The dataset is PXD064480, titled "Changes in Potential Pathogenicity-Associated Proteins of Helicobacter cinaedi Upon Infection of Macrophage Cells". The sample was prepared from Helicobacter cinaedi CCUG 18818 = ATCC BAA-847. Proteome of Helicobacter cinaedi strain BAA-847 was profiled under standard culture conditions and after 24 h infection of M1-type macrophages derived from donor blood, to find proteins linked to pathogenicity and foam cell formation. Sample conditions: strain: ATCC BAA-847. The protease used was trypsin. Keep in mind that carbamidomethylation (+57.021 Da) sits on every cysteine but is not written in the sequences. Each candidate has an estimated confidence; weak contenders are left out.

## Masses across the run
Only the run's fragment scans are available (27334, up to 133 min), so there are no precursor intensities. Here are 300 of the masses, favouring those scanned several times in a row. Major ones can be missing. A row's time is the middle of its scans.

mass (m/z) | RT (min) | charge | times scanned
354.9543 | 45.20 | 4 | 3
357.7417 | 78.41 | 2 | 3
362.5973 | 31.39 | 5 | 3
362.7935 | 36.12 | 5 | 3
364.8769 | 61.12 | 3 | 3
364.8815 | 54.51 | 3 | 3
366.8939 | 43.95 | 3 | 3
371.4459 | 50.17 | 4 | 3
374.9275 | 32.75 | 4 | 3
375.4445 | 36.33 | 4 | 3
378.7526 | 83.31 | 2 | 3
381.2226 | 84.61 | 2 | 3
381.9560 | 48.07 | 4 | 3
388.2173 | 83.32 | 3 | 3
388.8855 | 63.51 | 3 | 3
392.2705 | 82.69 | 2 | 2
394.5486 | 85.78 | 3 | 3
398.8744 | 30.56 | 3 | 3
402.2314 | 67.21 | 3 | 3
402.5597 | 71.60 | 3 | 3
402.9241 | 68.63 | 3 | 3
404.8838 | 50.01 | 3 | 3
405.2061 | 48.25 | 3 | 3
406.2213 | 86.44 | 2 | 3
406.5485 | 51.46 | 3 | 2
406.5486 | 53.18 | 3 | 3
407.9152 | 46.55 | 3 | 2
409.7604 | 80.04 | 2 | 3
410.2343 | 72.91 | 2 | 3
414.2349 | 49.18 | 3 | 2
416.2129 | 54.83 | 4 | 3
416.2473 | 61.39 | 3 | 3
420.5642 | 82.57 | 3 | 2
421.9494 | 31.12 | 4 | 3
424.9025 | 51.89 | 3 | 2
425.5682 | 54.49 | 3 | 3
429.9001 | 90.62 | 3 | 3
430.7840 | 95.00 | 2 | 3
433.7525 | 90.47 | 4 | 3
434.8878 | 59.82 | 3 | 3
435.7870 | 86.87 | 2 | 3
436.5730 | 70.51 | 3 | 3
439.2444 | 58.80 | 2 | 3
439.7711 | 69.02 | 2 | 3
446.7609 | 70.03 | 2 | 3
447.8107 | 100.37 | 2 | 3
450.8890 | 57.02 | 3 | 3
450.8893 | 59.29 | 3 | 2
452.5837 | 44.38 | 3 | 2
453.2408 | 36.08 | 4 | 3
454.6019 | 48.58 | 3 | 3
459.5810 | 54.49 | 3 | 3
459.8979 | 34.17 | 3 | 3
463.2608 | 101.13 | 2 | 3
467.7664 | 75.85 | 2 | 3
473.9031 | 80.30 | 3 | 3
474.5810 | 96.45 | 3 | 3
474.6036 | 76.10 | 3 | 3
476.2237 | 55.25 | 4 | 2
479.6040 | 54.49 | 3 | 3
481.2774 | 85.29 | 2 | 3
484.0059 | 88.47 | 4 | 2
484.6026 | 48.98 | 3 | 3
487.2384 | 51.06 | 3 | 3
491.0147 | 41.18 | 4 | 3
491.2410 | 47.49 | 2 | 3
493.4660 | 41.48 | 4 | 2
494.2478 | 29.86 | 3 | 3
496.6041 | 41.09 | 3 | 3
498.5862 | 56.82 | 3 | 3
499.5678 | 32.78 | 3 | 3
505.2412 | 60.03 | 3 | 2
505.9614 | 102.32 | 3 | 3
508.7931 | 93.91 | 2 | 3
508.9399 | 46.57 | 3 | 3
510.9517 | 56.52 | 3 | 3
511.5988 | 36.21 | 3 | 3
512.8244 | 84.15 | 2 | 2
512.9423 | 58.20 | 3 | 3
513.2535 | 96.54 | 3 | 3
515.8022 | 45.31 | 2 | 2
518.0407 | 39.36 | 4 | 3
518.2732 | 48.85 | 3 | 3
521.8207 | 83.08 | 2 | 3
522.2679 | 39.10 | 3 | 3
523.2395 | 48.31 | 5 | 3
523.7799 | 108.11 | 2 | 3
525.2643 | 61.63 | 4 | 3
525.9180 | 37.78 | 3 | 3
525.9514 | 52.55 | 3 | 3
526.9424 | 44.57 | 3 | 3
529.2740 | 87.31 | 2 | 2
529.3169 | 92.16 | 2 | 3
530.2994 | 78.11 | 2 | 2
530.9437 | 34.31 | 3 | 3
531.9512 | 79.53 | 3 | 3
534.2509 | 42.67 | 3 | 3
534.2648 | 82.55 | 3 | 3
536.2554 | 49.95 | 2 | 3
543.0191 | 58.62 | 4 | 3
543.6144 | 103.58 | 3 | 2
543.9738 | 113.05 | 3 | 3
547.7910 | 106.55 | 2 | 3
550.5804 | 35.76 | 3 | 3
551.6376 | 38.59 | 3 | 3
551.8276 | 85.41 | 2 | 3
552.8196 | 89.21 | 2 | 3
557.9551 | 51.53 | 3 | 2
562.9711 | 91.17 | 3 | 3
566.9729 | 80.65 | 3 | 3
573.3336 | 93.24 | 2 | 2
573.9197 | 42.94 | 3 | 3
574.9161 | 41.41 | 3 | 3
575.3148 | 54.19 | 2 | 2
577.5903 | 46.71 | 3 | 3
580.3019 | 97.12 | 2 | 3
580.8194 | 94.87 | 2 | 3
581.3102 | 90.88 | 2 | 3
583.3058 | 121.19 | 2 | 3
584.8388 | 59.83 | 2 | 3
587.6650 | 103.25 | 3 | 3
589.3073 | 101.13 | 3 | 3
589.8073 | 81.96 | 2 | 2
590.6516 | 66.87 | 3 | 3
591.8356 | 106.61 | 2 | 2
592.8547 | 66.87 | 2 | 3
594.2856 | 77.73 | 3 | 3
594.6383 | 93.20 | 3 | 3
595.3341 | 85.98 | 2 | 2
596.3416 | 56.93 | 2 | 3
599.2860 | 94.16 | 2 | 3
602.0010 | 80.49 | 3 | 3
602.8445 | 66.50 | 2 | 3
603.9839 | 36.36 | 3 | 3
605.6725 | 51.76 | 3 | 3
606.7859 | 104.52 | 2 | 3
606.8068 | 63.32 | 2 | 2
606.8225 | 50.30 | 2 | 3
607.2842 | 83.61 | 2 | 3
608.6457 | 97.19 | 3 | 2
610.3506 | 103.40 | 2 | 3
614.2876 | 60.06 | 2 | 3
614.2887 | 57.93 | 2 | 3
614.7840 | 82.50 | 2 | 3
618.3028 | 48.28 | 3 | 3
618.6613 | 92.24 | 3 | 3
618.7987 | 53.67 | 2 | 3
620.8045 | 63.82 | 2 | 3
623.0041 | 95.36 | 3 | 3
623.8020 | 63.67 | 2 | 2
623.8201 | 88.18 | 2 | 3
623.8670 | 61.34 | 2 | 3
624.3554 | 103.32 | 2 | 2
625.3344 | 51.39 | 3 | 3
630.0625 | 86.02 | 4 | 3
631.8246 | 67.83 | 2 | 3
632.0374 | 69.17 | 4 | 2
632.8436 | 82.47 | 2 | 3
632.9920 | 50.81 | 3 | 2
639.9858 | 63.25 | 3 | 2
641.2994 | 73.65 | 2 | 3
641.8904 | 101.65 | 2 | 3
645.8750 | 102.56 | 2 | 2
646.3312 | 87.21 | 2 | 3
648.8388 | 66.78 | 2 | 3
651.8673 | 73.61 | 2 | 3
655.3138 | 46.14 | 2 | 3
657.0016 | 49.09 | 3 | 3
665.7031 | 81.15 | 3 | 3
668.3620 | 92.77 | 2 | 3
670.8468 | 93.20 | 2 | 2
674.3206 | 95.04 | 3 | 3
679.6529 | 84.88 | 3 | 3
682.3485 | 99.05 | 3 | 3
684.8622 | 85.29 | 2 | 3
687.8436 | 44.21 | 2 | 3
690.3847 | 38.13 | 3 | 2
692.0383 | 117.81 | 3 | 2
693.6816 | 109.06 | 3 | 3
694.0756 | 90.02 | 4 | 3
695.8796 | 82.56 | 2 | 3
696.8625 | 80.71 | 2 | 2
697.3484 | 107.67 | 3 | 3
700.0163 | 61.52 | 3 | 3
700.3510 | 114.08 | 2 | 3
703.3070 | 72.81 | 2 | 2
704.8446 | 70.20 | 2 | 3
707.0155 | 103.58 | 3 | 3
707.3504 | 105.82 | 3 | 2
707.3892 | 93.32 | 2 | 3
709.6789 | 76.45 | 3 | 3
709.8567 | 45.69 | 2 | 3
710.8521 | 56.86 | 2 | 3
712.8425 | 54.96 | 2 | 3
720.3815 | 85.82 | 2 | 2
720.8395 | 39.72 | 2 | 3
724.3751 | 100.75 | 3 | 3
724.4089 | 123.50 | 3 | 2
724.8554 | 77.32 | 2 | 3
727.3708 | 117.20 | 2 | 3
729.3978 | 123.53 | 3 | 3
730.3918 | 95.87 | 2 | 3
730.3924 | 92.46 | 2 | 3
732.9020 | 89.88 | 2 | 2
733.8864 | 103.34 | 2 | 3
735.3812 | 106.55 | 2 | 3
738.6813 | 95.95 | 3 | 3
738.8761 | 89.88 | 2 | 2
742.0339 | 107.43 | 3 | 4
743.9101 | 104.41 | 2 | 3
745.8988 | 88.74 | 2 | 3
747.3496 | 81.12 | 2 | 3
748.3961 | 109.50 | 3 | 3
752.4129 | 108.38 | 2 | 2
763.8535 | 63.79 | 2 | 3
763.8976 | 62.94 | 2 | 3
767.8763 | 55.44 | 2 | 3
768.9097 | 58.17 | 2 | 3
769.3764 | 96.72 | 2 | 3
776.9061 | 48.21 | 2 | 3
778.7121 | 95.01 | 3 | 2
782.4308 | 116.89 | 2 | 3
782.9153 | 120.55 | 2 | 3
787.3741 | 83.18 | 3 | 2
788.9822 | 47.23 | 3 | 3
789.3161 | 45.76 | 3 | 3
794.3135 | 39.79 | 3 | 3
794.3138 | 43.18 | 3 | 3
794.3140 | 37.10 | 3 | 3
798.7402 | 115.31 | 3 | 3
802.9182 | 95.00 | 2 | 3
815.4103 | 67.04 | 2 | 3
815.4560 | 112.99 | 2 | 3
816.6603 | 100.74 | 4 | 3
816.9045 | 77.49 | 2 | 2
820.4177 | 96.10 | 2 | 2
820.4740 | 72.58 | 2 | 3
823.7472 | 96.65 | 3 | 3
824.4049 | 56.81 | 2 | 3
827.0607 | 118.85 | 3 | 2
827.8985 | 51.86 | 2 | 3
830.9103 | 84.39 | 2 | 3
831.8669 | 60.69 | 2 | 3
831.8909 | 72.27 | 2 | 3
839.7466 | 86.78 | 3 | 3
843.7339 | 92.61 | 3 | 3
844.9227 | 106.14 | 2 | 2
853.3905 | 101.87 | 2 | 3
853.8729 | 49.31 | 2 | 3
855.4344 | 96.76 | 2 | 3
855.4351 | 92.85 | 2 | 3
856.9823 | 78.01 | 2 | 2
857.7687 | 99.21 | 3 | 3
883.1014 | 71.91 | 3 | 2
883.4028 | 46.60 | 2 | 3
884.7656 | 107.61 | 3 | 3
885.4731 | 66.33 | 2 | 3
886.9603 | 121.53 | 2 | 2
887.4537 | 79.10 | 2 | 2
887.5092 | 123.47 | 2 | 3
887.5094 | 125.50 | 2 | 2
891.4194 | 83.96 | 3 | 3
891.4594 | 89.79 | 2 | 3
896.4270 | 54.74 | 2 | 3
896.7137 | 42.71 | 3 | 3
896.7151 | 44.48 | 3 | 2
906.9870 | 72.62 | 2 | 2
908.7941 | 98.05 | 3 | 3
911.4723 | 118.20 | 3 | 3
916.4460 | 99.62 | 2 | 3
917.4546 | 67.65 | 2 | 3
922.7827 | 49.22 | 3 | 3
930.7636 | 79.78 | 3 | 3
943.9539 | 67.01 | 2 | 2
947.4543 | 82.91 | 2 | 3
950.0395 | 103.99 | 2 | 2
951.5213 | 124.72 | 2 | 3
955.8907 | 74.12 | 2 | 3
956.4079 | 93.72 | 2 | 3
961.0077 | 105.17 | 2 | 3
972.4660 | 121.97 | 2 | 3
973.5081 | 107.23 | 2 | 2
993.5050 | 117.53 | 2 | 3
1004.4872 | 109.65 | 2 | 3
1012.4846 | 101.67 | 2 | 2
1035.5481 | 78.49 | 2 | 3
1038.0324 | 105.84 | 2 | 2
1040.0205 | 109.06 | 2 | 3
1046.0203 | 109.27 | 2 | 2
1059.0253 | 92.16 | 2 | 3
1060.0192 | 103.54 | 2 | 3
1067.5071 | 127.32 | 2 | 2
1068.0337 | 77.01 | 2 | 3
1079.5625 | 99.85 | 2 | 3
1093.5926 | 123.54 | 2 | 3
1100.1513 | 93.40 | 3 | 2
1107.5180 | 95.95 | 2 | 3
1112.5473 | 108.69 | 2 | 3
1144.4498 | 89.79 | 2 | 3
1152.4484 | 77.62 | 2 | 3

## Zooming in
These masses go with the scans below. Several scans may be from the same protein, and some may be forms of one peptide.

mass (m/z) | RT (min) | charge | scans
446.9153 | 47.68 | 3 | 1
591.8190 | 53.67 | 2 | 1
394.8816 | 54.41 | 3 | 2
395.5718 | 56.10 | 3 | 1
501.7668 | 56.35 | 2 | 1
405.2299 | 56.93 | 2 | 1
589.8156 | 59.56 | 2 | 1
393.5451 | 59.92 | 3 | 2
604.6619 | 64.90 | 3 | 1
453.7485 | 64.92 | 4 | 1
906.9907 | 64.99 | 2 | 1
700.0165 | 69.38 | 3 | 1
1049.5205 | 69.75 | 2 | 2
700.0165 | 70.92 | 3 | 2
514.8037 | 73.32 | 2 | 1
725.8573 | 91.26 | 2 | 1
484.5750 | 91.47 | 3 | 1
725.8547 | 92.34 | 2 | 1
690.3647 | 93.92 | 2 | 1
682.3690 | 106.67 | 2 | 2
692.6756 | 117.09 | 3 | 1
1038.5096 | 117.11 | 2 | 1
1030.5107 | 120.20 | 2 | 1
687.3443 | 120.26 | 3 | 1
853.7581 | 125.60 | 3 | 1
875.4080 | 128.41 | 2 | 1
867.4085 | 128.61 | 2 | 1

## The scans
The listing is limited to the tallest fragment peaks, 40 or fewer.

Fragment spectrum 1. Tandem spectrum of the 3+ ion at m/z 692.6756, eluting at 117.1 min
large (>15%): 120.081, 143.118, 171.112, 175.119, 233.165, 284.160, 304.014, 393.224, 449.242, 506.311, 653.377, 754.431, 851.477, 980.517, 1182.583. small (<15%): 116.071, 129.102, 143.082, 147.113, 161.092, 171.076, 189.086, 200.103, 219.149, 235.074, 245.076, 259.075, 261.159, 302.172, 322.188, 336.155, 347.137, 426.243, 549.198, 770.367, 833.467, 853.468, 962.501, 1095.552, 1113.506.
Top candidate: STLFVAQM(+15.99)SDEPTFLAFR
ID confidence: 99%
Competing matches: none found
From: Large ribosomal subunit protein uL4 (rplD, A0AAI8MM50)
Fragment assignments: y1 +R 175.119, y2 +F 322.188, y3 +A 393.224, y4 +L 506.311, y5 +F 653.377, y6 +T 754.431, y7 +P 851.477, y7++ 426.243, y8 +E 980.517, y9 +D 1095.552, y10 +S 1182.583, b2 +ST 189.086, b3 +L 302.172, b4 +F 449.242, y7-H2O 833.467, y8-H2O 962.501, b2-H2O 171.076, b3-H2O 284.160, a2 161.092, int(VA-CO) 143.118, int(VA) 171.112, int(AQ) 200.103, int(LF-CO) 233.165, int(M(+15.99)S) 235.074, int(DE) 245.076, int(LF) 261.159, int(AQM(+15.99)) 347.137, imm F 120.081

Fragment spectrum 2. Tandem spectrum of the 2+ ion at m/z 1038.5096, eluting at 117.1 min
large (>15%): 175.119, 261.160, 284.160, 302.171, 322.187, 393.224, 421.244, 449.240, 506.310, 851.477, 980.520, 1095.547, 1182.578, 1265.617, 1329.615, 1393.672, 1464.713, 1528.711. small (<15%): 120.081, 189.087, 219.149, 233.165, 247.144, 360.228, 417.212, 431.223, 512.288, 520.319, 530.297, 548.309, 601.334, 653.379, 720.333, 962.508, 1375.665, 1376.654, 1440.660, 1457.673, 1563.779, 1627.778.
Same neutral mass as scan 1, in a different charge state and at about the same time. Shared peaks include scan 1's y2, y3, y4, y5, y7, y8, y9 and y10.
Top candidate: STLFVAQM(+15.99)SDEPTFLAFR
ID confidence: 99%
Competing matches: none found
From: Large ribosomal subunit protein uL4 (rplD, A0AAI8MM50)
Fragment assignments: y1 +R 175.119, y2 +F 322.187, y3 +A 393.224, y4 +L 506.310, y5 +F 653.379, y7 +PT 851.477, y8 +E 980.520, y9 +D 1095.547, y10 +S 1182.578, y11 +M(+15.99) 1329.615, y12 +Q 1457.673, y13 +A 1528.711, y14 +V 1627.778, b2 +ST 189.087, b3 +L 302.171, b4 +F 449.240, b5 +V 548.309, y8-H2O 962.508, y11-CH4SO 1265.617, y12-CH4SO 1393.672, y12-H2O++ 720.333, y13-CH4SO 1464.713, y14-CH4SO 1563.779, b3-H2O 284.160, b5-H2O 530.297, b6-H2O 601.334, a4 421.244, int(FV-CO) 219.149, int(LF-CO) 233.165, int(FV) 247.144, int(LF) 261.160, int(LFV) 360.228, imm F 120.081

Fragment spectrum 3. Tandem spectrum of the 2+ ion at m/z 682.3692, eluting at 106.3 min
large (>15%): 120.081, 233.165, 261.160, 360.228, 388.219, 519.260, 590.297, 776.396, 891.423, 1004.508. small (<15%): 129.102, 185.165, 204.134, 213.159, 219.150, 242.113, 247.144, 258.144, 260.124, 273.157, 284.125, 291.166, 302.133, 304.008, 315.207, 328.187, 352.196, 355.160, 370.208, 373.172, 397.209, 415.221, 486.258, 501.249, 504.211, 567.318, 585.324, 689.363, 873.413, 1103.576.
Top candidate: LFVIDSVAMPSGK
ID confidence: 99%
Competing matches: none found
From: Large ribosomal subunit protein uL4 (rplD, A0AAI8MM50)
Fragment assignments: y2 +GK 204.134, y3 +S 291.166, y4 +P 388.219, y5 +M 519.260, y6 +A 590.297, y7 +V 689.363, y8 +S 776.396, y9 +D 891.423, y10 +I 1004.508, y11 +V 1103.576, b2 +LF 261.160, b3 +V 360.228, y1-H2O 129.102, y3-H2O 273.157, y4-H2O 370.208, y5-H2O 501.249, y9-H2O 873.413, a2 233.165, int(VI-CO) 185.165, int(VI) 213.159, int(FV-CO) 219.150, int(PSG) 242.113, int(FV) 247.144, int(SVA) 258.144, int(DSV-H2O) 284.125, int(DSV) 302.133, int(VID) 328.187, int(DSVA) 373.172, int(VIDS) 415.221, imm F 120.081

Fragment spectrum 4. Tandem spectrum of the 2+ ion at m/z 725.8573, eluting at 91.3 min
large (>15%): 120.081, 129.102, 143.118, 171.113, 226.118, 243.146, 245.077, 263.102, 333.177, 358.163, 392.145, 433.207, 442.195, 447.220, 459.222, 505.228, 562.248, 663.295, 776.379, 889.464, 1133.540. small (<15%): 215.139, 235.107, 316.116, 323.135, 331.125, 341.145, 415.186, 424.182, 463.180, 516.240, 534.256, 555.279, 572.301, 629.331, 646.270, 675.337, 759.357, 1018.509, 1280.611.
Top candidate: AVFDEIITDNKGE
ID confidence: 99%
Competing matches: none found
From: Large ribosomal subunit protein uL4 (rplD, A0AAI8MM50)
Fragment assignments: y3 +KGE 333.177, y4 +N 447.220, y6 +TD 663.295, y7 +I 776.379, y9 +EI 1018.509, y10 +D 1133.540, y11 +F 1280.611, b2 +AV 171.113, b4 +FD 433.207, b5 +E 562.248, b6 +I 675.337, b8 +IT 889.464, y6-NH3 646.270, y7-NH3 759.357, a2 143.118, a5 534.256, int(IT) 215.139, int(FD-CO) 235.107, int(NK) 243.146, int(DE) 245.077, int(FD) 263.102, int(TDN) 331.125, int(DEI) 358.163, int(FDE) 392.145, int(TDNK) 459.222, int(FDEI) 505.228, imm F 120.081

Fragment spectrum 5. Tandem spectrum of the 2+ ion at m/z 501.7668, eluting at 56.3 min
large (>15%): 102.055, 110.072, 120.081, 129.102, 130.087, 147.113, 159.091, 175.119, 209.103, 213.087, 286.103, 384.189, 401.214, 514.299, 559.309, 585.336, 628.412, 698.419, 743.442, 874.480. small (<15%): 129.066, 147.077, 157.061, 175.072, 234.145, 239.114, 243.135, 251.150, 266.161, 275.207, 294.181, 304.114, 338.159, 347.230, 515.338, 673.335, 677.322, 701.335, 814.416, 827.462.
Top candidate: SSELALPER with an M+1 precursor
ID confidence: 99%
Competing matches: none found
From: Large ribosomal subunit protein uL4 (rplD, A0AAI8MM50)
Fragment assignments: y1 +R 175.119, y3 +PE 401.214, y4 +L 514.299, y5 +A 585.336, y6 +L 698.419, y7 +E 827.462, b2 +SS 175.072, b3 +E 304.114, y3-NH3 384.189, b2-H2O 157.061, b3-H2O 286.103, a2 147.077, imm E 102.055

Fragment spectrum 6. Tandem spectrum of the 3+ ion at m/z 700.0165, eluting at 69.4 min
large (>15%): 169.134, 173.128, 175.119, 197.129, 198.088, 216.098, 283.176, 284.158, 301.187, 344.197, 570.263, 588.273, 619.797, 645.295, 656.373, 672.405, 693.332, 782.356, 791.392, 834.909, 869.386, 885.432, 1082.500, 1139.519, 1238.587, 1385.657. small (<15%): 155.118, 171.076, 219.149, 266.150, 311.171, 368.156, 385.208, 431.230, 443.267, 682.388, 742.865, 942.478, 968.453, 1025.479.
Top candidate: AGSITSPVFVGGGVSHGPSNDR
ID confidence: 99%
Competing matches: none found
From: Large ribosomal subunit protein uL4 (rplD, A0AAI8MM50)
Fragment assignments: y1 +R 175.119, y5 588.273, y6 +G 645.295, y7 +H 782.356, y8 +S 869.386, y9 +V 968.453, y10 +G 1025.479, y11 +G 1082.500, y12 +G 1139.519, y12++ 570.263, y13 +V 1238.587, y13++ 619.797, y14 +F 1385.657, y14++ 693.332, y15++ +V 742.865, y16++ +P 791.392, y17++ +S 834.909, y18++ +T 885.432, b3 +AGS 216.098, b3-H2O 198.088, b4-H2O 311.171, int(PV-CO) 169.134, int(PV) 197.129, int(SPV-H2O) 266.150, int(SPV) 284.158, int(PVF) 344.197, int(TSPV) 385.208, int(SPVF) 431.230, int(PVFV) 443.267

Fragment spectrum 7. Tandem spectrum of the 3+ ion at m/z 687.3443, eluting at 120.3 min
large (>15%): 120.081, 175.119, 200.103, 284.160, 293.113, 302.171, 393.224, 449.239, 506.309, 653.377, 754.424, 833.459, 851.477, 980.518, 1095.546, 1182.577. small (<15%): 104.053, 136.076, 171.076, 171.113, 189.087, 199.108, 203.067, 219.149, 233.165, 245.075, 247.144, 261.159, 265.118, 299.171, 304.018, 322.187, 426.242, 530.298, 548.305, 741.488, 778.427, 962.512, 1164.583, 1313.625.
Relative to scan 2, the neutral mass is about 15.99 Da lighter. Recurring here: scan 2's y2, y3, y4, y5, y7, y8, y9 and y10. Shifted by that mass: scan 2's y11 to 1313.625.
Top candidate: STLFVAQMSDEPTFLAFR
ID confidence: 99%
Competing matches: none found
From: Large ribosomal subunit protein uL4 (rplD, A0AAI8MM50)
Fragment assignments: y1 +R 175.119, y2 +F 322.187, y3 +A 393.224, y4 +L 506.309, y5 +F 653.377, y6 +T 754.424, y7 +P 851.477, y7++ 426.242, y8 +E 980.518, y9 +D 1095.546, y10 +S 1182.577, y11 +M 1313.625, b2 +ST 189.087, b3 +L 302.171, b4 +F 449.239, b5 +V 548.305, y7-H2O 833.459, y8-H2O 962.512, b2-H2O 171.076, b3-H2O 284.160, b5-H2O 530.298, int(VA) 171.113, int(PT) 199.108, int(AQ) 200.103, int(SD) 203.067, int(FV-CO) 219.149, int(LF-CO) 233.165, int(DE) 245.075, int(FV) 247.144, int(LF) 261.159, int(VAQ) 299.171, imm M 104.053, imm F 120.081

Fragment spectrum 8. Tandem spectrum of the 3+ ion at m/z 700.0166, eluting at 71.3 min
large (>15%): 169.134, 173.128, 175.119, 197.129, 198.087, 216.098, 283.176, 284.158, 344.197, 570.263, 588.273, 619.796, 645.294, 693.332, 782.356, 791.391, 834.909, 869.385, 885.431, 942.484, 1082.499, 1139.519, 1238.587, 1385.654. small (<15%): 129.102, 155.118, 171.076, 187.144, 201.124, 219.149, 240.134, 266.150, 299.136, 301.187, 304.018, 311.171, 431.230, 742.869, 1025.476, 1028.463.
Same precursor as scan 6, but 2 min later. Recurring here: that scan's y13, y13++, y14, y14++, y15++, y16++, y17++ and y18++.
Top candidate: AGSITSPVFVGGGVSHGPSNDR
ID confidence: 99%
Competing matches: none found
From: Large ribosomal subunit protein uL4 (rplD, A0AAI8MM50)
Fragment assignments: y1 +R 175.119, y5 588.273, y6 +G 645.294, y7 +H 782.356, y8 +S 869.385, y10 +GV 1025.476, y11 +G 1082.499, y12 +G 1139.519, y12++ 570.263, y13 +V 1238.587, y13++ 619.796, y14 +F 1385.654, y14++ 693.332, y15++ +V 742.869, y16++ +P 791.391, y17++ +S 834.909, y18++ +T 885.431, b3 +AGS 216.098, b3-H2O 198.087, b4-H2O 311.171, int(PV-CO) 169.134, int(SI-CO) 173.128, int(PV) 197.129, int(SI) 201.124, int(SPV-H2O) 266.150, int(SPV) 284.158, int(PSN) 299.136, int(PVF) 344.197, int(SPVF) 431.230

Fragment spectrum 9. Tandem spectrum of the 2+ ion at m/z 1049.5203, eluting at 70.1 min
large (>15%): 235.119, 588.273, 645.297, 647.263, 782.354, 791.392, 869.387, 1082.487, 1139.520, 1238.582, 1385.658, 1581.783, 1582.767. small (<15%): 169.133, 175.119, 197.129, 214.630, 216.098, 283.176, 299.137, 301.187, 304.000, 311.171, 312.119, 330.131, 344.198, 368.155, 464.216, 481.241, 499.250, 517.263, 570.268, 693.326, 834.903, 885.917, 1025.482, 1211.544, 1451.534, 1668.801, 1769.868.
Same neutral mass as scan 6, in a different charge state. Shared peaks include scan 6's y11, y12, y12++, y13, y14, y14++, y16++ and y17++.
Top candidate: AGSITSPVFVGGGVSHGPSNDR
ID confidence: 99%
Competing matches: none found
From: Large ribosomal subunit protein uL4 (rplD, A0AAI8MM50)
Fragment assignments: y1 +R 175.119, y5 588.273, y6 +G 645.297, y7 +H 782.354, y8 +S 869.387, y10 +GV 1025.482, y11 +G 1082.487, y12 +G 1139.520, y12++ 570.268, y13 +V 1238.582, y14 +F 1385.658, y14++ 693.326, y16 +PV 1581.783, y16++ 791.392, y17 +S 1668.801, y17++ 834.903, y18 +T 1769.868, b3 +AGS 216.098, b6 +ITS 517.263, b4-H2O 311.171, b6-H2O 499.250, int(PV-CO) 169.133, int(PV) 197.129, int(PSN) 299.137, int(PVF) 344.198

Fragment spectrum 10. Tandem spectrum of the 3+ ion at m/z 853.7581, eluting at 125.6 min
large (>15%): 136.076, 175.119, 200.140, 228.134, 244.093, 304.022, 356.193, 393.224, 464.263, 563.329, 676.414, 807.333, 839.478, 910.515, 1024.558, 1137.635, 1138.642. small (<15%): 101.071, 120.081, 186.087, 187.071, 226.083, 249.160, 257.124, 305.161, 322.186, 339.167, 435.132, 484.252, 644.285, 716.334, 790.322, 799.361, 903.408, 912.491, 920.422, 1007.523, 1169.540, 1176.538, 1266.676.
Top candidate: NLQQCYLADANELNAYLVAAFR with an M+2 precursor
ID confidence: 99%
Competing matches: none found
From: Large ribosomal subunit protein uL4 (rplD, A0AAI8MM50)
Fragment assignments: y1 +R 175.119, y2 +F 322.186, y3 +A 393.224, y4 +A 464.263, y5 +V 563.329, y6 +L 676.414, y7 +Y 839.478, y8 +A 910.515, y9 +N 1024.558, y10 +L 1137.635, y11 +E 1266.676, b2 +NL 228.134, b3 +Q 356.193, b4 +Q 484.252, b5 +C 644.285, b7 +YL 920.422, y2-NH3 305.161, y9-NH3 1007.523, b3-NH3 339.167, b6-NH3 790.322, b7-NH3 903.408, a2 200.140, int(AN) 186.087, int(AD) 187.071, int(NE-H2O) 226.083, int(NE) 244.093, int(QQ) 257.124, imm Q 101.071, imm F 120.081, imm Y 136.076, y10 iso1 1138.642

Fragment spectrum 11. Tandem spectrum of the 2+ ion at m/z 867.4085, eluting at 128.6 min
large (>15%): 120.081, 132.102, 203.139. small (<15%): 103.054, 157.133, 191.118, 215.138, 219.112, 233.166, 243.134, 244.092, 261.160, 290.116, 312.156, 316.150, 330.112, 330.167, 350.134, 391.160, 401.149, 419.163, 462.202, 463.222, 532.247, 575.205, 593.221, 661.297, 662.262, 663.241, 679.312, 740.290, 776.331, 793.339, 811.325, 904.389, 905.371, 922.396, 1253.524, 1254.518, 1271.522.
Top candidate: LESMAFNEFSDLFAL
ID confidence: 99%
Competing matches: none found
From: 2-methylcitrate dehydratase (prpD, A0AAI8MPE0)
Fragment assignments: y1 +L 132.102, y2 +A 203.139, b2 +LE 243.134, b3 +S 330.167, b5 +MA 532.247, b6 +F 679.312, b8 +NE 922.396, b11 +FSD 1271.522, b3-H2O 312.156, b6-H2O 661.297, b7-NH3 776.331, b8-H2O 904.389, b8-NH3 905.371, b11-H2O 1253.524, a2 215.138, int(AF-CO) 191.118, int(AF) 219.112, int(LF-CO) 233.166, int(NE) 244.092, int(LF) 261.160, int(SMA) 290.116, int(SDL) 316.150, int(FSD) 350.134, int(FNE) 391.160, int(FSDL) 463.222, imm F 120.081, b11-H2O iso1 1254.518

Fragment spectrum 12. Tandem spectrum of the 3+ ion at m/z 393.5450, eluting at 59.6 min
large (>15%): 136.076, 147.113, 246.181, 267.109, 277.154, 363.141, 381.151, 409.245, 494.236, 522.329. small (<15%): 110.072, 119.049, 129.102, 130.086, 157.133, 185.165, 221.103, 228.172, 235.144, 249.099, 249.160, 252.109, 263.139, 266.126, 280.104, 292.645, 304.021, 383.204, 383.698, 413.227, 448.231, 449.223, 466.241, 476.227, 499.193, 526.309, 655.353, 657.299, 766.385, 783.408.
Top candidate: EHNLYLYVK
ID confidence: 99%
Competing matches: none found
From: Large ribosomal subunit protein uL4 (rplD, A0AAI8MM50)
Fragment assignments: y1 +K 147.113, y2 +V 246.181, y3 +Y 409.245, y4 +L 522.329, b2 +EH 267.109, b3 +N 381.151, b4 +L 494.236, b5 +Y 657.299, y1-H2O 129.102, y1-NH3 130.086, y2-H2O 228.172, b2-H2O 249.099, b3-H2O 363.141, b4-H2O 476.227, a4 466.241, int(YV-CO) 235.144, int(LY-CO) 249.160, int(HN) 252.109, int(YV) 263.139, int(LY) 277.154, imm H 110.072, imm Y 136.076
Probable co-eluting peptide: LVALQELHTR (3+), giving y3 413.227, y4 526.309, y5 655.353, y6 783.408

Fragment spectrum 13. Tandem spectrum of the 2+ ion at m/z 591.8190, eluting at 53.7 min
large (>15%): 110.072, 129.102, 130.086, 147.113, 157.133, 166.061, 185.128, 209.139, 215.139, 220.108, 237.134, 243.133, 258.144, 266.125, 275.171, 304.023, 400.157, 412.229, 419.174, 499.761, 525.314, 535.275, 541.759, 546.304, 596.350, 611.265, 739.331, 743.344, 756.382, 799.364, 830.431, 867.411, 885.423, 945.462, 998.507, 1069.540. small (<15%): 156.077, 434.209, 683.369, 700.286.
Top candidate: LALECALHQK
ID confidence: 99%
Competing matches: none found
From: Large ribosomal subunit protein uL4 (rplD, A0AAI8MM50)
Fragment assignments: y1 +K 147.113, y2 +Q 275.171, y3 +H 412.229, y4 +L 525.314, y5 +A 596.350, y6 +C 756.382, y7 +E 885.423, y8 +L 998.507, y8++ 499.761, y9 +A 1069.540, y9++ 535.275, b2 +LA 185.128, y1-H2O 129.102, y1-NH3 130.086, y2-NH3 258.144, y7-H2O 867.411, y7-H2O++ 434.209, a2 157.133, int(LE-CO) 215.139, int(LE) 243.133, int(HQ) 266.125, imm H 110.072

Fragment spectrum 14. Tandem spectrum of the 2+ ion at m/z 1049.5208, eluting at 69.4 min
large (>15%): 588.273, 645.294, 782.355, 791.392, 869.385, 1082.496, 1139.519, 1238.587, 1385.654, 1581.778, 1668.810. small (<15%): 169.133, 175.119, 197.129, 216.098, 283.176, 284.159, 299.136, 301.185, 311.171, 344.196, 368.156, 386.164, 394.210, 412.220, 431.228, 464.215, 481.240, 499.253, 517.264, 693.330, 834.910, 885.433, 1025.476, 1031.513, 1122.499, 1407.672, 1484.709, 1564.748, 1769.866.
The same neutral mass as scan 6, at another charge and at about the same time. Shared peaks include scan 6's y11, y12, y13, y14, y14++, y16++, y17++ and y18++.
Top candidate: AGSITSPVFVGGGVSHGPSNDR
ID confidence: 99%
Competing matches: none found
From: Large ribosomal subunit protein uL4 (rplD, A0AAI8MM50)
Fragment assignments: y1 +R 175.119, y5 588.273, y6 +G 645.294, y7 +H 782.355, y8 +S 869.385, y10 +GV 1025.476, y11 +G 1082.496, y12 +G 1139.519, y13 +V 1238.587, y14 +F 1385.654, y14++ 693.330, y16 +PV 1581.778, y16++ 791.392, y17 +S 1668.810, y17++ 834.910, y18 +T 1769.866, y18++ 885.433, b3 +AGS 216.098, b6 +ITS 517.264, y12-NH3 1122.499, y16-NH3 1564.748, b4-H2O 311.171, b5-H2O 412.220, b6-H2O 499.253, int(PV-CO) 169.133, int(PV) 197.129, int(SPV) 284.159, int(PSN) 299.136, int(PVF) 344.196, int(SPVF) 431.228

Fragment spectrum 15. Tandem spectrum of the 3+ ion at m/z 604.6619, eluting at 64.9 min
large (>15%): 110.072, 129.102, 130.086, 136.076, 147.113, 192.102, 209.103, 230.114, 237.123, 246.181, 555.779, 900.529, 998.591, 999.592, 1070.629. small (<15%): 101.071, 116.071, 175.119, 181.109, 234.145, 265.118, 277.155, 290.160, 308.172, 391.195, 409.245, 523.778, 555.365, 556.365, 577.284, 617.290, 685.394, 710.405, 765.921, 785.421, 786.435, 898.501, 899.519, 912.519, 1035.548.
Against scan 12, this peptide measures about 633.35 Da heavier. Shared peaks include that scan's y1, y2 and y3.
Top candidate: YTQIKEHNLYLYVK
ID confidence: 99%
Competing matches: none found
From: Large ribosomal subunit protein uL4 (rplD, A0AAI8MM50)
Fragment assignments: y1 +K 147.113, y2 +V 246.181, y3 +Y 409.245, y5 +YL 685.394, y7 +NL 912.519, y11++ 710.405, b2 +YT 265.118, y1-H2O 129.102, y1-NH3 130.086, y12-NH3++ 765.921, b9-NH3++ 555.779, a2 237.123, int(TQ) 230.114, int(LY) 277.155, int(NLY) 391.195, imm Q 101.071, imm H 110.072, imm Y 136.076

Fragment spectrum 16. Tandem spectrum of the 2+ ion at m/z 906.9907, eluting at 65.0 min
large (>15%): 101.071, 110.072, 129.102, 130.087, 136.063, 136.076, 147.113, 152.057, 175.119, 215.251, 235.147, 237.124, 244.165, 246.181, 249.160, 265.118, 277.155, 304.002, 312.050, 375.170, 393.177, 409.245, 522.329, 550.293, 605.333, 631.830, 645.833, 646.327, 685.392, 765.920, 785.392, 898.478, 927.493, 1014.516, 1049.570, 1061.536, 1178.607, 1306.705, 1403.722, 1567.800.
Top candidate: YTQIKEHNLYLYVK with an M+1 precursor
ID confidence: 99%
Competing matches: none found
From: Large ribosomal subunit protein uL4 (rplD, A0AAI8MM50)
Fragment assignments: y1 +K 147.113, y2 +V 246.181, y3 +Y 409.245, y4 +L 522.329, y5 +Y 685.392, y8 +HNL 1049.570, y10 +KE 1306.705, b2 +YT 265.118, b3 +Q 393.177, b10++ 645.833, b11 +L 1403.722, y1-H2O 129.102, y1-NH3 130.087, y12-NH3++ 765.920, b3-H2O 375.170, a2 237.124, int(LY-CO) 249.160, int(LY) 277.155, imm Q 101.071, imm H 110.072, imm Y 136.076

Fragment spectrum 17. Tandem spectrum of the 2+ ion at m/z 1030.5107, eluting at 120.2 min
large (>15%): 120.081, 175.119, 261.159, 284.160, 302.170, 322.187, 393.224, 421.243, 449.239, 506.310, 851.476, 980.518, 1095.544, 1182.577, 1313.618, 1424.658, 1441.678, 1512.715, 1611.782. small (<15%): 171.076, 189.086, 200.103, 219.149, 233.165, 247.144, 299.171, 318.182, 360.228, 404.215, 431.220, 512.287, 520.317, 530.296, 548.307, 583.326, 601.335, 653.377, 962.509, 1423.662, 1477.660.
The same neutral mass as scan 7, in a different charge state and at about the same time. Shared peaks include scan 7's y3, y4, y5, y7, y8, y9, y10 and y11.
Top candidate: STLFVAQMSDEPTFLAFR
ID confidence: 99%
Competing matches: none found
From: Large ribosomal subunit protein uL4 (rplD, A0AAI8MM50)
Fragment assignments: y1 +R 175.119, y2 +F 322.187, y3 +A 393.224, y4 +L 506.310, y5 +F 653.377, y7 +PT 851.476, y8 +E 980.518, y9 +D 1095.544, y10 +S 1182.577, y11 +M 1313.618, y12 +Q 1441.678, y13 +A 1512.715, y14 +V 1611.782, b2 +ST 189.086, b3 +L 302.170, b4 +F 449.239, b5 +V 548.307, y8-H2O 962.509, y12-H2O 1423.662, y12-NH3 1424.658, b2-H2O 171.076, b3-H2O 284.160, b5-H2O 530.296, b6-H2O 601.335, a4 421.243, int(AQ) 200.103, int(FV-CO) 219.149, int(LF-CO) 233.165, int(FV) 247.144, int(LF) 261.159, int(VAQ) 299.171, int(FVA) 318.182, int(LFV) 360.228, imm F 120.081

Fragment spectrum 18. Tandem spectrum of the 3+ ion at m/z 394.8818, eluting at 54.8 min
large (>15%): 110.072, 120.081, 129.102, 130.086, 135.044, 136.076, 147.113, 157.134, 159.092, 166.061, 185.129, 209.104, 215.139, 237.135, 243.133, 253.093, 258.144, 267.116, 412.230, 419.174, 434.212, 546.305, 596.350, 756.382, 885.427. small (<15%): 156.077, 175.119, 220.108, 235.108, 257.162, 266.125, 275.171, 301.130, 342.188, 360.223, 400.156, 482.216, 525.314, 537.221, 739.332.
The same neutral mass as scan 13, at another charge. Shared peaks include scan 13's b2, y1, y2, y3, y4, y5, y6 and y7.
Top candidate: LALECALHQK
ID confidence: 99%
Competing matches: none found
From: Large ribosomal subunit protein uL4 (rplD, A0AAI8MM50)
Fragment assignments: y1 +K 147.113, y2 +Q 275.171, y3 +H 412.230, y4 +L 525.314, y5 +A 596.350, y6 +C 756.382, y7 +E 885.427, b2 +LA 185.129, y1-H2O 129.102, y1-NH3 130.086, y2-H2O 257.162, y2-NH3 258.144, y7-H2O++ 434.212, a2 157.134, int(LE-CO) 215.139, int(LE) 243.133, int(HQ) 266.125, int(CALH) 482.216, imm H 110.072

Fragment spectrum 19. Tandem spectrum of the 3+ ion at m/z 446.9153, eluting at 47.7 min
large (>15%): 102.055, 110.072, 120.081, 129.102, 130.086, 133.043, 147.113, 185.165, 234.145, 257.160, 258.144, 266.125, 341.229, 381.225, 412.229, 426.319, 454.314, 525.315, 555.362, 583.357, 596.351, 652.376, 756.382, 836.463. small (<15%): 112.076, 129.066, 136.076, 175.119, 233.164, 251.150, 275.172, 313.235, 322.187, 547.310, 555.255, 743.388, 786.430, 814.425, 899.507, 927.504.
Against scan 18, the neutral mass is about 156.10 Da heavier. Shared peaks include that scan's y1, y2, y3, y4, y5 and y6. Shifted by that mass: scan 18's b2 to 341.229 (b3 here).
Top candidate: RLALECALHQK
ID confidence: 99%
Competing matches: none found
From: Large ribosomal subunit protein uL4 (rplD, A0AAI8MM50)
Fragment assignments: y1 +K 147.113, y2 +Q 275.172, y3 +H 412.229, y4 +L 525.315, y5 +A 596.351, y6 +C 756.382, b3 +RLA 341.229, b4 +L 454.314, b5 +E 583.357, b6 +C 743.388, b7 +A 814.425, b8 +L 927.504, y1-H2O 129.102, y1-NH3 130.086, y2-H2O 257.160, y2-NH3 258.144, a3 313.235, a4 426.319, a5 555.362, a7 786.430, a8 899.507, int(LH) 251.150, int(HQ) 266.125, int(ALH) 322.187, imm E 102.055, imm H 110.072, imm C(cam) 133.043

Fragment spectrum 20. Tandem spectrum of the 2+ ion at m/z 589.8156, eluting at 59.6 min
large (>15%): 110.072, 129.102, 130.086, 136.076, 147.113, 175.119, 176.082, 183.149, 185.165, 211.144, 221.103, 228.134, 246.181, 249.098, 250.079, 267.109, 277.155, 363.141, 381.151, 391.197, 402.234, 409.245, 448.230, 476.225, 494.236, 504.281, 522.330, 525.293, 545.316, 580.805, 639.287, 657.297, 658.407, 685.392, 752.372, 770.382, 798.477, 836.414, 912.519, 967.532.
The same neutral mass as scan 12, in a different charge state and at about the same time. Shared peaks include scan 12's b2, b3, b4, b5, y1, y2, y3 and y4.
Top candidate: EHNLYLYVK
ID confidence: 99%
Competing matches: none found
From: Large ribosomal subunit protein uL4 (rplD, A0AAI8MM50)
Fragment assignments: y1 +K 147.113, y2 +V 246.181, y3 +Y 409.245, y4 +L 522.330, y5 +Y 685.392, y6 +L 798.477, y7 +N 912.519, y8++ +H 525.293, b2 +EH 267.109, b3 +N 381.151, b4 +L 494.236, b5 +Y 657.297, b6 +L 770.382, y1-H2O 129.102, y1-NH3 130.086, b2-H2O 249.098, b3-H2O 363.141, b4-H2O 476.225, b5-H2O 639.287, b6-H2O 752.372, precursor-H2O++ 580.805, int(NL) 228.134, int(LY) 277.155, int(NLY) 391.197, int(NLYL) 504.281, imm H 110.072, imm Y 136.076

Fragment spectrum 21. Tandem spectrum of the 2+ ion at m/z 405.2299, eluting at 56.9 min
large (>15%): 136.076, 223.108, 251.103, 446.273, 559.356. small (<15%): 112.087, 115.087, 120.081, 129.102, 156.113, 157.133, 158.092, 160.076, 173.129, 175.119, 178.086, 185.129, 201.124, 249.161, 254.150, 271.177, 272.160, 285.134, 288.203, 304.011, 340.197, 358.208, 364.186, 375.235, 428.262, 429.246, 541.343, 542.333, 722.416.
Top candidate: SYLASLR
ID confidence: 99%
Competing matches: none found
From: Large ribosomal subunit protein uL4 (rplD, A0AAI8MM50)
Fragment assignments: y1 +R 175.119, y2 +L 288.203, y3 +S 375.235, y4 +A 446.273, y5 +L 559.356, y6 +Y 722.416, b2 +SY 251.103, b3 +L 364.186, y1-NH3 158.092, y2-NH3 271.177, y3-NH3 358.208, y4-H2O 428.262, y4-NH3 429.246, y5-H2O 541.343, y5-NH3 542.333, a2 223.108, int(LA-CO) 157.133, int(SL-CO) 173.129, int(LA) 185.129, int(SL) 201.124, int(LAS-H2O) 254.150, int(LAS) 272.160, imm R-NH3 112.087, imm Y 136.076

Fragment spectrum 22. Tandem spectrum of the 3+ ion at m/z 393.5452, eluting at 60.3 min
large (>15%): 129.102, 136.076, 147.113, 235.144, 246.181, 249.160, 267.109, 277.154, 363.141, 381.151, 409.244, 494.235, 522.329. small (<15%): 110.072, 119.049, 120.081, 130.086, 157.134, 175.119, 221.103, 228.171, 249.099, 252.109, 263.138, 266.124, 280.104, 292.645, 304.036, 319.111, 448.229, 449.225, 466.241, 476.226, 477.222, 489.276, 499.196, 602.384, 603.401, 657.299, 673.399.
The same precursor as scan 12. Recurring here: scan 12's b2, b3, b4, b5, y1, y2, y3 and y4.
Top candidate: EHNLYLYVK
ID confidence: 99%
Competing matches: none found
From: Large ribosomal subunit protein uL4 (rplD, A0AAI8MM50)
Fragment assignments: y1 +K 147.113, y2 +V 246.181, y3 +Y 409.244, y4 +L 522.329, b2 +EH 267.109, b3 +N 381.151, b4 +L 494.235, b5 +Y 657.299, y1-H2O 129.102, y1-NH3 130.086, y2-H2O 228.171, b2-H2O 249.099, b3-H2O 363.141, b4-H2O 476.226, a4 466.241, int(YV-CO) 235.144, int(LY-CO) 249.160, int(HN) 252.109, int(YV) 263.138, int(LY) 277.154, imm H 110.072, imm Y 136.076

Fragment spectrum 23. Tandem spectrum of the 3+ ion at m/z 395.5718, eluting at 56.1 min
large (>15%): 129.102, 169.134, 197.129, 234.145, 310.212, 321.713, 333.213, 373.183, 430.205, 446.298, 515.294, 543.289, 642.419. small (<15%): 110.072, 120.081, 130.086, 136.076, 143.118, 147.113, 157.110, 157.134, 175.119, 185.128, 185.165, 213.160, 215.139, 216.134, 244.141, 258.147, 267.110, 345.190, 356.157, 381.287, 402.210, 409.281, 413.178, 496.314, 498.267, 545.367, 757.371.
Top candidate: RSEGIPVLVSK
ID confidence: 99%
Competing matches: none found
From: 2-methylcitrate dehydratase (prpD, A0AAI8MPE0)
Fragment assignments: y1 +K 147.113, y2 +S 234.145, y3 +V 333.213, y4 +L 446.298, y5 +V 545.367, y6 +P 642.419, y6++ 321.713, b2 +RS 244.141, b3 +E 373.183, b4 +G 430.205, b5 +I 543.289, y1-H2O 129.102, y1-NH3 130.086, y2-H2O 216.134, y4-NH3++ 215.139, b3-NH3 356.157, b4-NH3 413.178, a3 345.190, a4 402.210, a5 515.294, int(PV-CO) 169.134, int(VL-CO) 185.165, int(PV) 197.129, int(VL) 213.160, int(IPV) 310.212, int(PVLV) 409.281, int(PVLVS) 496.314

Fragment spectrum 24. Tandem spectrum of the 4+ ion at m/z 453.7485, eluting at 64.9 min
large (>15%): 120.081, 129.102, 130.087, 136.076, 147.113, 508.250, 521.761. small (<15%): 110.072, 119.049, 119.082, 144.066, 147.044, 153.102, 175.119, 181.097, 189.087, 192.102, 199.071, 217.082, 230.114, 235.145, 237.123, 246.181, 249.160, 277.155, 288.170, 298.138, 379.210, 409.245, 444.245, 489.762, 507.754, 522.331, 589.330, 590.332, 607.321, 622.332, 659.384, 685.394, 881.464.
The same neutral mass as scan 15, at another charge and at about the same time. Recurring here: that scan's y1, y2, y3 and y5.
Top candidate: YTQIKEHNLYLYVK
ID confidence: 90%
Competing matches: none found
From: Large ribosomal subunit protein uL4 (rplD, A0AAI8MM50)
Fragment assignments: y1 +K 147.113, y2 +V 246.181, y3 +Y 409.245, y4 +L 522.331, y5 +Y 685.394, b8++ 507.754, y1-H2O 129.102, y1-NH3 130.087, a2 237.123, int(TQ) 230.114, int(LY-CO) 249.160, int(LY) 277.155, imm H 110.072, imm Y 136.076

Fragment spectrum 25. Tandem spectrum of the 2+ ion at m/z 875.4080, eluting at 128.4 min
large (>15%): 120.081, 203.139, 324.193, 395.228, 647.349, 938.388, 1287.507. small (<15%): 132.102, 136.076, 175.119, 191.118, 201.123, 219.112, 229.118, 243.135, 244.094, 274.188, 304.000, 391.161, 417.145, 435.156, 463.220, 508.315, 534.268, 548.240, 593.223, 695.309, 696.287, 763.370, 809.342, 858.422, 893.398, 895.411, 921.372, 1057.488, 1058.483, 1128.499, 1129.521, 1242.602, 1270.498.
Compared with scan 11, this peptide measures about 16.00 Da heavier. Recurring here: that scan's b2, y1 and y2. Moved by the same mass: that scan's b5 to 548.240, b6 to 695.309, b8 to 938.388, b11 to 1287.507.
Top candidate: LESM(+15.99)AFNEFSDLFAL
ID confidence: 99%
Competing matches: none found
From: 2-methylcitrate dehydratase (prpD, A0AAI8MPE0)
Fragment assignments: y1 +L 132.102, y2 +A 203.139, b2 +LE 243.135, b5 +SM(+15.99)A 548.240, b6 +F 695.309, b7 +N 809.342, b8 +E 938.388, b11 +FSD 1287.507, y6-H2O 647.349, b8-NH3 921.372, b11-NH3 1270.498, int(AF-CO) 191.118, int(DL-CO) 201.123, int(AF) 219.112, int(DL) 229.118, int(NE) 244.094, int(FNE) 391.161, int(ESM(+15.99)A) 435.156, int(FSDL) 463.220, imm F 120.081

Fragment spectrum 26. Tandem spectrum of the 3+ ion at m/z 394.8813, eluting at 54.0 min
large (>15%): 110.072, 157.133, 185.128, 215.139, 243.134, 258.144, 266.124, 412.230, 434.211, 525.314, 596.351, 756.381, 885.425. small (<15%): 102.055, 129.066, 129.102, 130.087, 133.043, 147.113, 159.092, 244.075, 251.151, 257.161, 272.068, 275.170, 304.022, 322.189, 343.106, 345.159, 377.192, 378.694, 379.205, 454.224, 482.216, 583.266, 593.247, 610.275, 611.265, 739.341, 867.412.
Same neutral mass as scan 13, in a different charge state and at about the same time. Shared peaks include scan 13's b2, y1, y2, y3, y4, y5, y6 and y7.
Top candidate: LALECALHQK
ID confidence: 99%
Competing matches: none found
From: Large ribosomal subunit protein uL4 (rplD, A0AAI8MM50)
Fragment assignments: y1 +K 147.113, y2 +Q 275.170, y3 +H 412.230, y4 +L 525.314, y5 +A 596.351, y6 +C 756.381, y6++ 378.694, y7 +E 885.425, b2 +LA 185.128, y1-H2O 129.102, y1-NH3 130.087, y2-H2O 257.161, y2-NH3 258.144, y7-H2O 867.412, y7-H2O++ 434.211, a2 157.133, int(LE-CO) 215.139, int(LE) 243.134, int(LH) 251.151, int(HQ) 266.124, int(ALH) 322.189, int(CAL) 345.159, int(CALH) 482.216, imm E 102.055, imm H 110.072, imm C(cam) 133.043

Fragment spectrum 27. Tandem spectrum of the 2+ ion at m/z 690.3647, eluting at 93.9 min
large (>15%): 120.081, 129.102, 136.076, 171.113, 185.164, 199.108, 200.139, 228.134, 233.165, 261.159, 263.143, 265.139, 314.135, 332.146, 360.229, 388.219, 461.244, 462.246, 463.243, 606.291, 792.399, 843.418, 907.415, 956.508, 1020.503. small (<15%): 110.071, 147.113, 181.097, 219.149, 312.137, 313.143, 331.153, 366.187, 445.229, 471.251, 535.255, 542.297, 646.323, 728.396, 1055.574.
Compared with scan 3, this peptide measures about 15.99 Da heavier. Shared peaks include that scan's b2, b3 and y4. Shifted by that mass: that scan's y5 to 535.255, y6 to 606.291, y8 to 792.399, y9 to 907.415, y10 to 1020.503.
Top candidate: LFVIDSVAM(+15.99)PSGK
ID confidence: 99%
Competing matches: none found
From: Large ribosomal subunit protein uL4 (rplD, A0AAI8MM50)
Fragment assignments: y1 +K 147.113, y4 +PSG 388.219, y5 +M(+15.99) 535.255, y6 +A 606.291, y8 +SV 792.399, y9 +D 907.415, y10 +I 1020.503, b2 +LF 261.159, b3 +V 360.229, y1-H2O 129.102, y6-CH4SO 542.297, y8-CH4SO 728.396, y9-CH4SO 843.418, y10-CH4SO 956.508, y11-CH4SO 1055.574, a2 233.165, int(VA) 171.113, imm F 120.081

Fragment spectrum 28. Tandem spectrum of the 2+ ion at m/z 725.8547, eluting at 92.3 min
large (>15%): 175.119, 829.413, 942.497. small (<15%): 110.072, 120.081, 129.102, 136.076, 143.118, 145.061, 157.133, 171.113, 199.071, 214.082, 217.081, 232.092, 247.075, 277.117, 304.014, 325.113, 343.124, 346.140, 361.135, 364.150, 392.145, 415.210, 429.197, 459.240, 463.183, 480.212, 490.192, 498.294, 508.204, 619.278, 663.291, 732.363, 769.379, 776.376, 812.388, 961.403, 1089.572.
Top candidate: SGSEFLPLCFHR with an M+1 precursor
ID confidence: 90%
Competing matches: none found
From: Polysaccharide biosynthesis protein (HCBAA847_1709, A0AAI8QHM9)
Fragment assignments: y1 +R 175.119, y4 +CFH 619.278, y5 +L 732.363, y6 +P 829.413, y6++ 415.210, y7 +L 942.497, y8 +F 1089.572, b2 +SG 145.061, b3 +S 232.092, b4 +E 361.135, b5 +F 508.204, y6-NH3 812.388, b3-H2O 214.082, b4-H2O 343.124, b5-H2O 490.192, a5 480.212, int(SE-H2O) 199.071, int(SE) 217.081, int(EF) 277.117, int(SEF-H2O) 346.140, int(SEF) 364.150, imm H 110.072, imm F 120.081

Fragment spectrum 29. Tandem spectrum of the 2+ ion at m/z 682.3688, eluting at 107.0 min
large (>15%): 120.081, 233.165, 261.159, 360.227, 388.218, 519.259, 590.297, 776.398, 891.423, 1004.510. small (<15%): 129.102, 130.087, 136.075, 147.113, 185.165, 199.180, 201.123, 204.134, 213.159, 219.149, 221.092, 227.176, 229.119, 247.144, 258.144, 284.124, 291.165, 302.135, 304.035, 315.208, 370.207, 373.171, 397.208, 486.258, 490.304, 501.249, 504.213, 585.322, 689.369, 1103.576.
Same precursor as scan 3. Shared peaks include scan 3's y4, y5, y6, y7, y8, y9, y10 and y11.
Top candidate: LFVIDSVAMPSGK
ID confidence: 99%
Competing matches: none found
From: Large ribosomal subunit protein uL4 (rplD, A0AAI8MM50)
Fragment assignments: y1 +K 147.113, y2 +G 204.134, y3 +S 291.165, y4 +P 388.218, y5 +M 519.259, y6 +A 590.297, y7 +V 689.369, y8 +S 776.398, y9 +D 891.423, y10 +I 1004.510, y11 +V 1103.576, b2 +LF 261.159, b3 +V 360.227, y1-H2O 129.102, y1-NH3 130.087, y4-H2O 370.207, y5-H2O 501.249, a2 233.165, int(VI-CO) 185.165, int(ID-CO) 201.123, int(VI) 213.159, int(FV-CO) 219.149, int(ID) 229.119, int(FV) 247.144, int(SVA) 258.144, int(DSV-H2O) 284.124, int(DSV) 302.135, int(DSVA) 373.171, imm F 120.081

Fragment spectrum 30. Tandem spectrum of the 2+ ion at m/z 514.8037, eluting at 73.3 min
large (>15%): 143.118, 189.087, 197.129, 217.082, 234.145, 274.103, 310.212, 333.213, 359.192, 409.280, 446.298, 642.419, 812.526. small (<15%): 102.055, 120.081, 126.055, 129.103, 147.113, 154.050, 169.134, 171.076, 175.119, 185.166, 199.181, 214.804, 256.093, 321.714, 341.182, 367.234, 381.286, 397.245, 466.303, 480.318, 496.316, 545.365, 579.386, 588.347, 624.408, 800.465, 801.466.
Compared with scan 23, the neutral mass is about 156.10 Da lighter. The peaks in common include scan 23's y1, y2, y3, y4, y5, y6 and y6++. Moved by the same mass: that scan's b3 to 217.082 (b2 here), b4 to 274.103 (b3 here).
Top candidate: SEGIPVLVSK
ID confidence: 99%
Competing matches: none found
From: 2-methylcitrate dehydratase (prpD, A0AAI8MPE0)
Fragment assignments: y1 +K 147.113, y2 +S 234.145, y3 +V 333.213, y4 +L 446.298, y5 +V 545.365, y6 +P 642.419, y6++ 321.714, y8 +GI 812.526, b2 +SE 217.082, b3 +G 274.103, y1-H2O 129.103, y6-H2O 624.408, b3-H2O 256.093, a2 189.087, int(PV-CO) 169.134, int(PV) 197.129, int(IPV) 310.212, int(GIPV) 367.234, int(PVLV) 409.280, int(PVLVS) 496.316, imm E 102.055

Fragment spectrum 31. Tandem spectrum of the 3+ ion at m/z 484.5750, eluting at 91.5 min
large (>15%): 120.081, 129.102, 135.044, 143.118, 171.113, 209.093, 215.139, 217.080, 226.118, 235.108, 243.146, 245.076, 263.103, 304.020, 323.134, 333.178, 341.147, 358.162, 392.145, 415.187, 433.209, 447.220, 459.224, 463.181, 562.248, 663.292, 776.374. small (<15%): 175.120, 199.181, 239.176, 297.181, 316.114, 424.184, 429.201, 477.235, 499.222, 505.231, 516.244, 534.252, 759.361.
Top candidate: AVFDEIITDNKGE with an M+1 precursor
ID confidence: 99%
Competing matches: none found
From: Large ribosomal subunit protein uL4 (rplD, A0AAI8MM50)
Fragment assignments: y3 +KGE 333.178, y4 +N 447.220, y6 +TD 663.292, y7 +I 776.374, b2 +AV 171.113, b4 +FD 433.209, b5 +E 562.248, y7-NH3 759.361, a2 143.118, int(IT) 215.139, int(TD) 217.080, int(FD-CO) 235.108, int(NK) 243.146, int(DE) 245.076, int(FD) 263.103, int(DEI) 358.162, int(FDE) 392.145, int(TDNK) 459.224, int(FDEI) 505.231, imm F 120.081

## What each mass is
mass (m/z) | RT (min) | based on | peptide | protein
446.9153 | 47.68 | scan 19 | RLALECALHQK | rplD
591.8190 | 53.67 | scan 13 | LALECALHQK | rplD
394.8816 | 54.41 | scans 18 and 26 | LALECALHQK | rplD
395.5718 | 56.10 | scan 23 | RSEGIPVLVSK | prpD
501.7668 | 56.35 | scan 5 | SSELALPER with an M+1 precursor | rplD
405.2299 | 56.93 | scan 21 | SYLASLR | rplD
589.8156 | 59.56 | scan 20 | EHNLYLYVK | rplD
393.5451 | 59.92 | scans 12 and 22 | EHNLYLYVK | rplD
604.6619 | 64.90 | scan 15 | YTQIKEHNLYLYVK | rplD
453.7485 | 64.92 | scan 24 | YTQIKEHNLYLYVK | rplD
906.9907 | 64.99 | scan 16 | YTQIKEHNLYLYVK with an M+1 precursor | rplD
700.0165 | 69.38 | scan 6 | AGSITSPVFVGGGVSHGPSNDR | rplD
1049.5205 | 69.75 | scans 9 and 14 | AGSITSPVFVGGGVSHGPSNDR | rplD
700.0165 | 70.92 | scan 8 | AGSITSPVFVGGGVSHGPSNDR | rplD
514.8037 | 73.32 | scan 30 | SEGIPVLVSK | prpD
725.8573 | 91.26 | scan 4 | AVFDEIITDNKGE | rplD
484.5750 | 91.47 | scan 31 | AVFDEIITDNKGE with an M+1 precursor | rplD
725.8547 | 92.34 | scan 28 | SGSEFLPLCFHR with an M+1 precursor | Polysaccharide biosynthesis protein (A0AAI8QHM9)
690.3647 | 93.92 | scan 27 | LFVIDSVAM(+15.99)PSGK | rplD
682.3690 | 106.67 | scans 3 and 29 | LFVIDSVAMPSGK | rplD
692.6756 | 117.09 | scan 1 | STLFVAQM(+15.99)SDEPTFLAFR | rplD
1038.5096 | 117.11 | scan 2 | STLFVAQM(+15.99)SDEPTFLAFR | rplD
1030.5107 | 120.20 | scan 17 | STLFVAQMSDEPTFLAFR | rplD
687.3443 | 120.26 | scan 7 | STLFVAQMSDEPTFLAFR | rplD
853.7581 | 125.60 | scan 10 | NLQQCYLADANELNAYLVAAFR with an M+2 precursor | rplD
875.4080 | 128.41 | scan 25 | LESM(+15.99)AFNEFSDLFAL | prpD
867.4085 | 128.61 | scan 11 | LESMAFNEFSDLFAL | prpD

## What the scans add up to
- Scans 1, 2, 3, 4, 5, 6, 7, 8, 9, 10, 12, 13, 14, 15, 16, 17, 18, 19, 20, 21, 22, 24, 26, 27, 29 and 31: 11 peptides of Large ribosomal subunit protein uL4 (rplD, A0AAI8MM50). These scans cover residues 14-43, 73-94, 106-116, 122-134, 149-188 and 195-207 of its 207 residues.
- Scans 11, 23, 25 and 30: 3 peptides of 2-methylcitrate dehydratase (prpD, A0AAI8MPE0). These scans cover residues 433-443 and 470-484 of its 484 residues.